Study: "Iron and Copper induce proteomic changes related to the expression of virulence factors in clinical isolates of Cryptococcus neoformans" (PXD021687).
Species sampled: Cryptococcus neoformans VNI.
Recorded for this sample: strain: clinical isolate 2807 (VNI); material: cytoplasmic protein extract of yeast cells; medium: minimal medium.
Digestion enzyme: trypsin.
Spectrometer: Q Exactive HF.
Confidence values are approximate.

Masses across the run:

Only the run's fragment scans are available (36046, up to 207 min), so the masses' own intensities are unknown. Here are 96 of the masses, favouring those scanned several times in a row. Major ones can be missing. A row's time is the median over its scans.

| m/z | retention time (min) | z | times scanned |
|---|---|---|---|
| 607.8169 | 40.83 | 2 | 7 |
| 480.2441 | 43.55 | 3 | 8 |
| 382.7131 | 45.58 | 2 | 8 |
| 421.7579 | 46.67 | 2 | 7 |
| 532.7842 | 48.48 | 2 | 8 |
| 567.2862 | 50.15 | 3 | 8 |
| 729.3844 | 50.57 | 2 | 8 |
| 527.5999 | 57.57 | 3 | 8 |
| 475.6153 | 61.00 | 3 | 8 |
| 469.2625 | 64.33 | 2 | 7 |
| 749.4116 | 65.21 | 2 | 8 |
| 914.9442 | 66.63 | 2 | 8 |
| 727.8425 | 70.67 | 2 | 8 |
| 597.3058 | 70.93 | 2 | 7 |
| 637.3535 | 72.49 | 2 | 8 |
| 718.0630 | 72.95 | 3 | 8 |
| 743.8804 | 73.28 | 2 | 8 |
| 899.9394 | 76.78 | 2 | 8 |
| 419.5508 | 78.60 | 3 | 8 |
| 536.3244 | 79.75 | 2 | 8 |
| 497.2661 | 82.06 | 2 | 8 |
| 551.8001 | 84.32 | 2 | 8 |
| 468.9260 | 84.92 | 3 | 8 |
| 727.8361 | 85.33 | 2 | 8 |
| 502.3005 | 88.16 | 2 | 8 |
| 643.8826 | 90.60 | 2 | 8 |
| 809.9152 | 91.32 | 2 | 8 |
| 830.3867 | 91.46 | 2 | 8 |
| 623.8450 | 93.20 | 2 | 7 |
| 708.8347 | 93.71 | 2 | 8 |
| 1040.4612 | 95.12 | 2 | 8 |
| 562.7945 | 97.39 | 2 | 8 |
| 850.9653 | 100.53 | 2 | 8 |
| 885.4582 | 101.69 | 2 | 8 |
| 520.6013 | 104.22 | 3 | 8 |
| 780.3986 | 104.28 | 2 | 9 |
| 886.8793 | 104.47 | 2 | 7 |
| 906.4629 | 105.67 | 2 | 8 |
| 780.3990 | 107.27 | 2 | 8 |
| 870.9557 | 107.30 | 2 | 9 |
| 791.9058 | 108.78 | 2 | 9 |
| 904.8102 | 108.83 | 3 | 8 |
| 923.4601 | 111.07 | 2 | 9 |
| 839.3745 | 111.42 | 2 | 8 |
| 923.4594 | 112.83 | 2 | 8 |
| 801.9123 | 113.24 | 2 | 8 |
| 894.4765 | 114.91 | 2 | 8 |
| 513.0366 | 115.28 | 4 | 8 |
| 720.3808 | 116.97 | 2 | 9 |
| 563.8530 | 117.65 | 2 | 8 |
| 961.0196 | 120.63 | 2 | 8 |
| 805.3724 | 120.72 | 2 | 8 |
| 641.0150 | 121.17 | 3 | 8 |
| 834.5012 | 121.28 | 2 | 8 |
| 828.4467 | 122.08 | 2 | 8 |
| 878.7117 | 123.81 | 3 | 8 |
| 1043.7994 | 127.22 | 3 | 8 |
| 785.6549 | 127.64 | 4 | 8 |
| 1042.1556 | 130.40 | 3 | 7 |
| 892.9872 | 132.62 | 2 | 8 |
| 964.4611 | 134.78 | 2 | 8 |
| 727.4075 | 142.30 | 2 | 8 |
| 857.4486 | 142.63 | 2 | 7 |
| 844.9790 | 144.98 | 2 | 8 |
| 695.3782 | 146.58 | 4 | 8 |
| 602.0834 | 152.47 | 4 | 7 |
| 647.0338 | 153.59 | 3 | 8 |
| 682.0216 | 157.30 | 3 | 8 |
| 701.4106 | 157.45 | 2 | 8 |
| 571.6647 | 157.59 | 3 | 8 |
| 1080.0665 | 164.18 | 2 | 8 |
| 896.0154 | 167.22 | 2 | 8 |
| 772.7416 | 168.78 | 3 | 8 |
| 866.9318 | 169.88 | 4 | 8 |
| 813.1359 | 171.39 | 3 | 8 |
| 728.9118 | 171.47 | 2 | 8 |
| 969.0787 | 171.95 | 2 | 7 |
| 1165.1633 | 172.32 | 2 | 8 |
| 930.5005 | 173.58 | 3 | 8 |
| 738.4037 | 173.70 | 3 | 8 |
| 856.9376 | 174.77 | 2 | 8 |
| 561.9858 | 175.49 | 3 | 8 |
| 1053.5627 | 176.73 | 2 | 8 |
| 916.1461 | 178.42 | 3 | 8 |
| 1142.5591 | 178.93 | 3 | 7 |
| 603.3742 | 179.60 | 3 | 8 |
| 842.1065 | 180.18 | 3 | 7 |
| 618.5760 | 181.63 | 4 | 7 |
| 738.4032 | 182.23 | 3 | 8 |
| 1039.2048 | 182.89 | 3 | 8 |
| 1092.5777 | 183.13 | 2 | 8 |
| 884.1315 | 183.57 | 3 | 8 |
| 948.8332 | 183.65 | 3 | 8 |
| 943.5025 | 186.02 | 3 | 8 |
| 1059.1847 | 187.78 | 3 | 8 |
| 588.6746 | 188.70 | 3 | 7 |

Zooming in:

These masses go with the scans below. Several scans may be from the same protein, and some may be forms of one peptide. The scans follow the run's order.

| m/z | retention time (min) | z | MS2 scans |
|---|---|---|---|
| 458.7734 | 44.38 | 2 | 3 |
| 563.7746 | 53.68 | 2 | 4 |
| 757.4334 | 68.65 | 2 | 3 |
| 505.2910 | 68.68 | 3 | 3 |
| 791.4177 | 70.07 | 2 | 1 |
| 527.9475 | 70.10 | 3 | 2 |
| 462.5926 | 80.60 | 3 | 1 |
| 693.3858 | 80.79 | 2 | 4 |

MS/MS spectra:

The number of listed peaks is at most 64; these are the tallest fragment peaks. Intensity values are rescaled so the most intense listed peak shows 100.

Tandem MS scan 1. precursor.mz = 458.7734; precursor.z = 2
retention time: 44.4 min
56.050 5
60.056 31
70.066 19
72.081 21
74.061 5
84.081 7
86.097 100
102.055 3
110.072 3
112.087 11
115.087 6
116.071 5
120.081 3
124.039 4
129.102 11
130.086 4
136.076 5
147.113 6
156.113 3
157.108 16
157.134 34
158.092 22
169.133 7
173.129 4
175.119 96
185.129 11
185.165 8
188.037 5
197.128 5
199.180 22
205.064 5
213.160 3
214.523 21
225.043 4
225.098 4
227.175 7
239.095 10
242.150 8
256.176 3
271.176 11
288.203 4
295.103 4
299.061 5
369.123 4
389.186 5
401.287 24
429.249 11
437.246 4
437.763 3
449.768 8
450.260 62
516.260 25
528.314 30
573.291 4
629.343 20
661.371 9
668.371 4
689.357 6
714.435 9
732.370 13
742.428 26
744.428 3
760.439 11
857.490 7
Candidates, best first:
1) RVMELLR: firm, 99%
From: 60S ribosomal protein L36 (CNAG_03510, J9VR33)
Assignments: y1 +R (175.119), y2 +L (288.203), y3 +L (401.287), y5 +ME (661.371), y6 +V (760.439), b2 +RV (256.176), b4 +ME (516.260), b5 +L (629.343), b6 +L (742.428), y1-H2O (157.108), y1-NH3 (158.092), y2-NH3 (271.176), a6 (714.435), prec-H2O²⁺ (449.768), prec-NH3²⁺ (450.260), internal-LL-CO (199.180), internal-LL (227.175), Imm-V (72.081), Imm-L/I (86.097), Imm-E (102.055), Imm-R-NH3 (112.087)

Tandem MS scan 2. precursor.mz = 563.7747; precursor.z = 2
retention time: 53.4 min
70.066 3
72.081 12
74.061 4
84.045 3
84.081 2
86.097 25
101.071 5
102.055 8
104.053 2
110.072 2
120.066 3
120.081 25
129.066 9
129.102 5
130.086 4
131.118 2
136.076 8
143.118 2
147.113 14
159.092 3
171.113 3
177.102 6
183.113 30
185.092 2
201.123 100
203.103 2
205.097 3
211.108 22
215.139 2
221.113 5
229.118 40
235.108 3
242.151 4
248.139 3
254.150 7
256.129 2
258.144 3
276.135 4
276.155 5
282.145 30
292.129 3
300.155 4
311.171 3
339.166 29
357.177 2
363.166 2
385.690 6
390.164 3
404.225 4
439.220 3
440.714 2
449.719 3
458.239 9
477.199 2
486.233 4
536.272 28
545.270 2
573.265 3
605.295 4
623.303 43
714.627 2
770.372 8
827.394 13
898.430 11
Candidates, best first:
1) EVAGFSPYEK: firm, 99%
From: 60S ribosomal protein L36 (CNAG_03510, J9VR33)
Assignments: y1 +K (147.113), y2 +E (276.155), y3 +Y (439.220), y4 +P (536.272), y5 +S (623.303), y6 +F (770.372), y6²⁺ (385.690), y7 +G (827.394), y8 +A (898.430), y8²⁺ (449.719), b2 +EV (229.118), b3 +A (300.155), b4 +G (357.177), y1-H2O (129.102), y1-NH3 (130.086), y2-H2O (258.144), y5-H2O (605.295), y8-H2O²⁺ (440.714), b2-H2O (211.108), b3-H2O (282.145), b4-H2O (339.166), b5-H2O (486.233), b6-H2O (573.265), a1 (102.055), a2 (201.123), internal-AG-CO (101.071), internal-AG (129.066), internal-VA-CO (143.118), internal-VA (171.113), internal-GF-CO (177.102), internal-SP (185.092), internal-GF (205.097), internal-FS (235.108), internal-AGF (276.135), internal-GFS (292.129), internal-AGFS (363.166), internal-PYE (390.164), internal-SPYE (477.199), Imm-P (70.066), Imm-V (72.081), Imm-E-H2O (84.045), Imm-K-NH3 (84.081), Imm-F (120.081), Imm-Y (136.076)

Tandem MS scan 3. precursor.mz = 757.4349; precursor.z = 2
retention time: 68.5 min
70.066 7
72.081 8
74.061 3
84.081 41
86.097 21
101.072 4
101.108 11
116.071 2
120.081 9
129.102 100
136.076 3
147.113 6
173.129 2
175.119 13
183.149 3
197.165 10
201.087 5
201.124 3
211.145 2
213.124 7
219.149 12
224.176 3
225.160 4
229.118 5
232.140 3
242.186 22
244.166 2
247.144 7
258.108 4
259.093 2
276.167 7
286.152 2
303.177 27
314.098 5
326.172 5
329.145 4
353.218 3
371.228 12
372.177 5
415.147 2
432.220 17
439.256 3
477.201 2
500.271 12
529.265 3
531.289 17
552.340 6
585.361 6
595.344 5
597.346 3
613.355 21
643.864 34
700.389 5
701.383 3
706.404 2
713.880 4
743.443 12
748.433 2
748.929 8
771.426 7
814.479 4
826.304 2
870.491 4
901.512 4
Candidates, best first:
1) KIEELSAVIVEQR: firm, 99%
From: 60S ribosomal protein L36 (CNAG_03510, J9VR33)
Assignments: y1 +R (175.119), y2 +Q (303.177), y3 +E (432.220), y4 +V (531.289), y6 +VI (743.443), y7 +A (814.479), y8 +S (901.512), b2 +KI (242.186), b3 +E (371.228), b4 +E (500.271), b5 +L (613.355), b6 +S (700.389), b7 +A (771.426), b8 +V (870.491), y2-NH3 (286.152), b2-H2O (224.176), b2-NH3 (225.160), b3-H2O (353.218), b5-H2O (595.344), b11-H2O²⁺ (597.346), a1 (101.108), a5 (585.361), prec-H2O²⁺ (748.433), internal-LS-CO (173.129), internal-LS (201.124), internal-EQ (258.108), internal-EE (259.093), internal-IEE (372.177), Imm-V (72.081), Imm-K-NH3 (84.081), Imm-L/I (86.097), Imm-Q (101.072)
Probably mixed in: IDPLLEQQFKAGR (2+, m/z 757.92): b2 (229.118), y2 (232.140), b3 (326.172), b4 (439.256), b5 (552.340), y6 (706.404)

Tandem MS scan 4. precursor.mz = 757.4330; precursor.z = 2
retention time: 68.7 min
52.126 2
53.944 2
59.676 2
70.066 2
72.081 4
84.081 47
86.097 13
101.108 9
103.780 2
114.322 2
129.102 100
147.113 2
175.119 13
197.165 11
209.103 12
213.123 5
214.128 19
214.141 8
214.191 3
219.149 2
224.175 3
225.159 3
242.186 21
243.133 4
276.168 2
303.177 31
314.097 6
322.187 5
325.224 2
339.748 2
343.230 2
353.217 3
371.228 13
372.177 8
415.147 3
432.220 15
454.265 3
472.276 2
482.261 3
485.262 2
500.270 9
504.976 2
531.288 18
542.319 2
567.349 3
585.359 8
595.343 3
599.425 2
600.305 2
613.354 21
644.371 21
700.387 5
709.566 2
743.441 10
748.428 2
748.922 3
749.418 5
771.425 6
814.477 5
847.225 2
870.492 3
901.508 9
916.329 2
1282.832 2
The same precursor as scan 3 and at about the same time. Shared peaks include that scan's b8, y1, y2, y3, y4, y6, y7 and y8.
Candidates, best first:
1) KIEELSAVIVEQR: firm, 99%
From: 60S ribosomal protein L36 (CNAG_03510, J9VR33)
Assignments: y1 +R (175.119), y2 +Q (303.177), y3 +E (432.220), y4 +V (531.288), y5 +I (644.371), y6 +V (743.441), y7 +A (814.477), y8 +S (901.508), b2 +KI (242.186), b3 +E (371.228), b4 +E (500.270), b5 +L (613.354), b6 +S (700.387), b7 +A (771.425), b8 +V (870.492), b2-H2O (224.175), b2-NH3 (225.159), b3-H2O (353.217), b4-H2O (482.261), b5-H2O (595.343), a1 (101.108), a2 (214.191), a3 (343.230), a4 (472.276), a5 (585.359), prec-H2O²⁺ (748.428), prec-NH3²⁺ (748.922), internal-IE (243.133), internal-IEE (372.177), internal-IEEL (485.262), Imm-V (72.081), Imm-K-NH3 (84.081), Imm-L/I (86.097)

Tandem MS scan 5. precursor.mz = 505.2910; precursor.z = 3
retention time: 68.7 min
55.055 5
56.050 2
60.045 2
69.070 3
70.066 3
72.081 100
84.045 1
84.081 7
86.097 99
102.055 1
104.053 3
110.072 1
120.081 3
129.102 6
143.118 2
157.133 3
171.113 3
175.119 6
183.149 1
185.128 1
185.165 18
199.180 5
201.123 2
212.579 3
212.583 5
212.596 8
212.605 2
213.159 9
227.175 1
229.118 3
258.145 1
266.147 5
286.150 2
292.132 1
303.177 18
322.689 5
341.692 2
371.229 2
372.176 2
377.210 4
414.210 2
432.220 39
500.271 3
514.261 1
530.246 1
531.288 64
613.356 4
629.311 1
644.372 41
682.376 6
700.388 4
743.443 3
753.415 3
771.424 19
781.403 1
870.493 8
Same neutral mass as scan 4, in a different charge state and at about the same time. The peaks in common include that scan's b7, b8, y1, y2, y3, y4, y5 and y6.
Candidates, best first:
1) KIEELSAVIVEQR: firm, 99%
From: 60S ribosomal protein L36 (CNAG_03510, J9VR33)
Assignments: y1 +R (175.119), y2 +Q (303.177), y3 +E (432.220), y4 +V (531.288), y4²⁺ (266.147), y5 +I (644.372), y5²⁺ (322.689), y6 +V (743.443), b3 +KIE (371.229), b4 +E (500.271), b5 +L (613.356), b6 +S (700.388), b7 +A (771.424), b8 +V (870.493), y2-NH3 (286.150), y3-H2O (414.210), y4-NH3 (514.261), b6-H2O (682.376), b6-H2O²⁺ (341.692), b7-H2O (753.415), b7-H2O²⁺ (377.210), internal-AV-CO (143.118), internal-AV (171.113), internal-VI-CO (185.165), internal-LS (201.123), internal-VI (213.159), internal-VE (229.118), internal-SAV (258.145), internal-IEE (372.176), Imm-S (60.045), Imm-V (72.081), Imm-E-H2O (84.045), Imm-K-NH3 (84.081), Imm-L/I (86.097), Imm-E (102.055)

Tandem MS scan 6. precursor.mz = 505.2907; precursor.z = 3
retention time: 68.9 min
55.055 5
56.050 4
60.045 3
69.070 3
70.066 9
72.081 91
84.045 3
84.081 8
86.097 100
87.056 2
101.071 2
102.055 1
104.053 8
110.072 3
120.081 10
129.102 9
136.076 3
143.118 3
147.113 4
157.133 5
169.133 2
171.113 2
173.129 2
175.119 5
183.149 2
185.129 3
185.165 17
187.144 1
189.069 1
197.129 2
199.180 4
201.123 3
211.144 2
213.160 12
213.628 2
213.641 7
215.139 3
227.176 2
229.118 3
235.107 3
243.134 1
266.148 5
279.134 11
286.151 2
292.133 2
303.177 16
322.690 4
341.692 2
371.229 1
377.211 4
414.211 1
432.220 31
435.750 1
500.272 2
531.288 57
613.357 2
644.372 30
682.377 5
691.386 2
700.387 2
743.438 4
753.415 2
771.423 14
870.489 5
The same precursor as scan 5 and at about the same time. Shared peaks include that scan's y1, y2, y3, y4, y4²⁺, y5, y5²⁺ and y6.
Candidates, best first:
1) KIEELSAVIVEQR: firm, 99%
From: 60S ribosomal protein L36 (CNAG_03510, J9VR33)
Assignments: y1 +R (175.119), y2 +Q (303.177), y3 +E (432.220), y4 +V (531.288), y4²⁺ (266.148), y5 +I (644.372), y5²⁺ (322.690), y6 +V (743.438), b3 +KIE (371.229), b4 +E (500.272), b5 +L (613.357), b6 +S (700.387), b7 +A (771.423), b8 +V (870.489), b8²⁺ (435.750), y2-NH3 (286.151), y3-H2O (414.211), b6-H2O (682.377), b6-H2O²⁺ (341.692), b7-H2O (753.415), b7-H2O²⁺ (377.211), internal-AV-CO (143.118), internal-AV (171.113), internal-LS-CO (173.129), internal-VI-CO (185.165), internal-LS (201.123), internal-VI (213.160), internal-IE-CO (215.139), internal-VE (229.118), internal-IE (243.134), Imm-S (60.045), Imm-V (72.081), Imm-E-H2O (84.045), Imm-K-NH3 (84.081), Imm-L/I (86.097), Imm-Q (101.071), Imm-E (102.055)

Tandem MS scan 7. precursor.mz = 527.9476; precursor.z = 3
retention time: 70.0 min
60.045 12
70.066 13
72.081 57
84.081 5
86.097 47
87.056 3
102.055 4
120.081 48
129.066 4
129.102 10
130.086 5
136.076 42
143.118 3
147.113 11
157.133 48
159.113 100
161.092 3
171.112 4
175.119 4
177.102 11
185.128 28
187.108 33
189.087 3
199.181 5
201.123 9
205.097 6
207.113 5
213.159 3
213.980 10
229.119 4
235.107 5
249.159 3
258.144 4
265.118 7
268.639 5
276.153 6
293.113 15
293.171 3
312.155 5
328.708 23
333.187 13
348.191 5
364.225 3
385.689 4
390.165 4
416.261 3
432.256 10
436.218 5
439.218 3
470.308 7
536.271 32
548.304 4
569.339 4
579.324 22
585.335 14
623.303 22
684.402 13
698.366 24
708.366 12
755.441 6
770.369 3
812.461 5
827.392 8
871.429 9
Against scan 2, this peptide measures about 455.29 Da heavier. Shared peaks include scan 2's y1, y2, y3, y4, y5, y6, y6²⁺ and y7. Moved by the same mass: scan 2's b2 to 684.402 (b6 here), b3 to 755.441 (b7 here), b4 to 812.461 (b8 here).
Candidates, best first:
1) SVIREVAGFSPYEK: firm, 99%
From: 60S ribosomal protein L36 (CNAG_03510, J9VR33)
Assignments: y1 +K (147.113), y2 +E (276.153), y3 +Y (439.218), y4 +P (536.271), y4²⁺ (268.639), y5 +S (623.303), y5²⁺ (312.155), y6 +F (770.369), y6²⁺ (385.689), y7 +G (827.392), y12²⁺ (698.366), b2 +SV (187.108), b5 +IRE (585.335), b5²⁺ (293.171), b6 +V (684.402), b7 +A (755.441), b8 +G (812.461), y1-H2O (129.102), y1-NH3 (130.086), y2-H2O (258.144), a1 (60.045), a2 (159.113), internal-AG (129.066), internal-VA-CO (143.118), internal-VA (171.112), internal-GF-CO (177.102), internal-EV-CO (201.123), internal-GF (205.097), internal-FS-CO (207.113), internal-VI (213.159), internal-EV (229.119), internal-FS (235.107), internal-YE-CO (265.118), internal-YE (293.113), internal-PYE (390.165), Imm-P (70.066), Imm-V (72.081), Imm-K-NH3 (84.081), Imm-L/I (86.097), Imm-E (102.055), Imm-F (120.081), Imm-Y (136.076)
Probably mixed in: ALYEFVGTR (2+, m/z 528.28): y1 (175.119), b2 (185.128), y3 (333.187), b3 (348.191), y4 (432.256), y5 (579.324), y6 (708.366), y7 (871.429)

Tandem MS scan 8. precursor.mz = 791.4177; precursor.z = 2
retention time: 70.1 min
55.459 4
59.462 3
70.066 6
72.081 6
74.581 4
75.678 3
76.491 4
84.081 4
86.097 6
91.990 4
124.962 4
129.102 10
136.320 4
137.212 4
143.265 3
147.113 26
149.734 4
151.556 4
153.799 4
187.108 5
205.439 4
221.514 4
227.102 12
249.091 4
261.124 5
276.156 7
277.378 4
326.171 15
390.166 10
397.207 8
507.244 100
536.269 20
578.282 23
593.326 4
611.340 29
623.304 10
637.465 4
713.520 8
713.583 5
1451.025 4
Same neutral mass as scan 7, in a different charge state and at about the same time. Recurring here: scan 7's b2, y1, y2, y4 and y5.
Candidates, best first:
1) SVIREVAGFSPYEK: good, 90%
From: 60S ribosomal protein L36 (CNAG_03510, J9VR33)
Assignments: y1 +K (147.113), y2 +E (276.156), y4 +PY (536.269), y5 +S (623.304), b2 +SV (187.108), y1-H2O (129.102), internal-PYE (390.166), Imm-P (70.066), Imm-V (72.081), Imm-K-NH3 (84.081), Imm-L/I (86.097)

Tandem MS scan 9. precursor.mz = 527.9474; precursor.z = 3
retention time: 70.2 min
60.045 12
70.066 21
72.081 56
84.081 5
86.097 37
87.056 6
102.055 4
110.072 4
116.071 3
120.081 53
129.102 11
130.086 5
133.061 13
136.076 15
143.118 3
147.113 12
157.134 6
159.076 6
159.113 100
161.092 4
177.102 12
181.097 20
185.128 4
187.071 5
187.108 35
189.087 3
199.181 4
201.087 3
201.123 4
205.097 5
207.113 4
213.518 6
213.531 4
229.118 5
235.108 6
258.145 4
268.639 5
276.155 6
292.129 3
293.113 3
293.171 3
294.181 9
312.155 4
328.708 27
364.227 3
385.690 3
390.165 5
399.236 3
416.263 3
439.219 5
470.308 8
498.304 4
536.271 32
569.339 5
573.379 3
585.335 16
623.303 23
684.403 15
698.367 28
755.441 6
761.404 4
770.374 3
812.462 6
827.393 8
The same neutral mass as scan 8, in a different charge state and at about the same time. Recurring here: that scan's b2, y1, y2, y4 and y5.
Candidates, best first:
1) SVIREVAGFSPYEK: firm, 99%
From: 60S ribosomal protein L36 (CNAG_03510, J9VR33)
Assignments: y1 +K (147.113), y2 +E (276.155), y3 +Y (439.219), y4 +P (536.271), y4²⁺ (268.639), y5 +S (623.303), y5²⁺ (312.155), y6 +F (770.374), y6²⁺ (385.690), y7 +G (827.393), y12²⁺ (698.367), b2 +SV (187.108), b5 +IRE (585.335), b5²⁺ (293.171), b6 +V (684.403), b7 +A (755.441), b8 +G (812.462), y1-H2O (129.102), y1-NH3 (130.086), y2-H2O (258.145), a1 (60.045), a2 (159.113), internal-GF-CO (177.102), internal-EV-CO (201.123), internal-GF (205.097), internal-FS-CO (207.113), internal-EV (229.118), internal-FS (235.108), internal-GFS (292.129), internal-YE (293.113), internal-PYE (390.165), internal-IRE (399.236), internal-VIRE (498.304), Imm-P (70.066), Imm-V (72.081), Imm-K-NH3 (84.081), Imm-L/I (86.097), Imm-E (102.055), Imm-F (120.081), Imm-Y (136.076)

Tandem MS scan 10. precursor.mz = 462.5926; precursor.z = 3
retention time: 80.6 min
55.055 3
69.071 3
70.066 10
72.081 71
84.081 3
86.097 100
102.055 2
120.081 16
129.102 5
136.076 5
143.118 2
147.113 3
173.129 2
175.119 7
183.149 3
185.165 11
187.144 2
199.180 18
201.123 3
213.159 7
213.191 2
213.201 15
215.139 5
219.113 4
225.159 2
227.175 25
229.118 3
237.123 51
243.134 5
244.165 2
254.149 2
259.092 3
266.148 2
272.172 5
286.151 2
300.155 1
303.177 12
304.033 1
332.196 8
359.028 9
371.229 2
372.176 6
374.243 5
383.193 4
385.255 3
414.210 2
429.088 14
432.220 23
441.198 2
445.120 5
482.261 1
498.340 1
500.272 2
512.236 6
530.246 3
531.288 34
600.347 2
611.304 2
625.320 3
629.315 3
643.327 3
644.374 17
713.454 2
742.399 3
Compared with scan 6, this peptide measures about 128.09 Da lighter. The peaks in common include scan 6's y1, y2, y3, y4, y4²⁺ and y5. Moved by the same mass: that scan's b3 to 243.134 (b2 here), b4 to 372.176 (b3 here), b7 to 643.327 (b6 here), b8 to 742.399 (b7 here).
Candidates, best first:
1) IEELSAVIVEQR: firm, 99%
From: 60S ribosomal protein L36 (CNAG_03510, J9VR33)
Assignments: y1 +R (175.119), y2 +Q (303.177), y3 +E (432.220), y4 +V (531.288), y4²⁺ (266.148), y5 +I (644.374), b2 +IE (243.134), b3 +E (372.176), b6 +LSA (643.327), b7 +V (742.399), y2-NH3 (286.151), y3-H2O (414.210), b6-H2O (625.320), a2 (215.139), internal-LS-CO (173.129), internal-VI-CO (185.165), internal-LS (201.123), internal-VI (213.159), internal-VE (229.118), internal-EE (259.092), internal-LSAV (371.229), Imm-V (72.081), Imm-L/I (86.097), Imm-E (102.055)

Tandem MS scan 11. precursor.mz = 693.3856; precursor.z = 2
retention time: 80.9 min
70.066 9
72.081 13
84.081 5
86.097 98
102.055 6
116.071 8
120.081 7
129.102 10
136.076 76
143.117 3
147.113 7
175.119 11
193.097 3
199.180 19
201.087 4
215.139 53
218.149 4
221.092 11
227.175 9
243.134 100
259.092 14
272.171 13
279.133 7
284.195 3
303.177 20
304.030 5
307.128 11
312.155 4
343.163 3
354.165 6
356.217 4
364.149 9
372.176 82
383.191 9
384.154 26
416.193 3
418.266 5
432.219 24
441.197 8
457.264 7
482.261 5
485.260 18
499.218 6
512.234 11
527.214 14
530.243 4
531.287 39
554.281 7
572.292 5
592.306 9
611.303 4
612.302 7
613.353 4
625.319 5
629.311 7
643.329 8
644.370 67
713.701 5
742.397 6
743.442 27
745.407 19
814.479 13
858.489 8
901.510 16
The same neutral mass as scan 10, at another charge and at about the same time. The peaks in common include that scan's b3, b6, b7, y1, y2, y3, y4 and y5.
Candidates, best first:
1) IEELSAVIVEQR: firm, 99%
From: 60S ribosomal protein L36 (CNAG_03510, J9VR33)
Assignments: y1 +R (175.119), y2 +Q (303.177), y3 +E (432.219), y4 +V (531.287), y5 +I (644.370), y6 +V (743.442), y7 +A (814.479), y8 +S (901.510), b2 +IE (243.134), b3 +E (372.176), b4 +L (485.260), b5 +S (572.292), b6 +A (643.329), b7 +V (742.397), b3-H2O (354.165), b5-H2O (554.281), b6-H2O (625.319), a2 (215.139), a4 (457.264), internal-EE (259.092), internal-AVI (284.195), Imm-V (72.081), Imm-L/I (86.097), Imm-E (102.055)

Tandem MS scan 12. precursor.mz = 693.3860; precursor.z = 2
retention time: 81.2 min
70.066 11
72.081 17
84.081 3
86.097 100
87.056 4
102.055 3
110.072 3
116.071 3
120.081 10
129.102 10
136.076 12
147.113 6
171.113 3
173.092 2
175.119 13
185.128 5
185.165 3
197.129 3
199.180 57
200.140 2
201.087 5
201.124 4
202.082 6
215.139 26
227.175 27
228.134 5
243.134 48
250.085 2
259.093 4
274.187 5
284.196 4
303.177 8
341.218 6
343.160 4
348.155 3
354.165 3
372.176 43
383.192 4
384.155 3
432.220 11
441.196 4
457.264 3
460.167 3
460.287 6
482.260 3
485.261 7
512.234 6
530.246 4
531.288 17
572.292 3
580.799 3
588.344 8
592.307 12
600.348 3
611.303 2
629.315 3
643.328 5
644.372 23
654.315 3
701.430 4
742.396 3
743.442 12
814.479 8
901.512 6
The same precursor as scan 11 and at about the same time. Shared peaks include that scan's y1, y2, y3, y4, y5, y6, y7 and y8.
Candidates, best first:
1) IEELSAVIVEQR: firm, 99%
From: 60S ribosomal protein L36 (CNAG_03510, J9VR33)
Assignments: y1 +R (175.119), y2 +Q (303.177), y3 +E (432.220), y4 +V (531.288), y5 +I (644.372), y6 +V (743.442), y7 +A (814.479), y8 +S (901.512), b2 +IE (243.134), b3 +E (372.176), b4 +L (485.261), b5 +S (572.292), b6 +A (643.328), b7 +V (742.396), b3-H2O (354.165), a2 (215.139), a4 (457.264), internal-AV (171.113), internal-LS (201.124), internal-EE (259.093), internal-AVI (284.196), Imm-V (72.081), Imm-L/I (86.097), Imm-E (102.055)

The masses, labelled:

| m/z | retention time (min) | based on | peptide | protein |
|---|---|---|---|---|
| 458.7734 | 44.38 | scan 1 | RVMELLR | 60S ribosomal protein L36 (J9VR33) |
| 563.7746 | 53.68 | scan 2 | EVAGFSPYEK | 60S ribosomal protein L36 (J9VR33) |
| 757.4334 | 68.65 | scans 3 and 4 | KIEELSAVIVEQR | 60S ribosomal protein L36 (J9VR33) |
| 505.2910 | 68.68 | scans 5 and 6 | KIEELSAVIVEQR | 60S ribosomal protein L36 (J9VR33) |
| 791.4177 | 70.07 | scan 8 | SVIREVAGFSPYEK | 60S ribosomal protein L36 (J9VR33) |
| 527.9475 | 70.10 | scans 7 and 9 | SVIREVAGFSPYEK | 60S ribosomal protein L36 (J9VR33) |
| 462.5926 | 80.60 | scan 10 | IEELSAVIVEQR | 60S ribosomal protein L36 (J9VR33) |
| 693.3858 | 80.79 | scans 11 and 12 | IEELSAVIVEQR | 60S ribosomal protein L36 (J9VR33) |

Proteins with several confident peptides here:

- Scans 1, 2, 3, 4, 5, 6, 7, 8, 9, 10, 11 and 12: 5 peptides of 60S ribosomal protein L36 (CNAG_03510, J9VR33). These scans cover residues 51-71 and 95-107 of its 111 residues.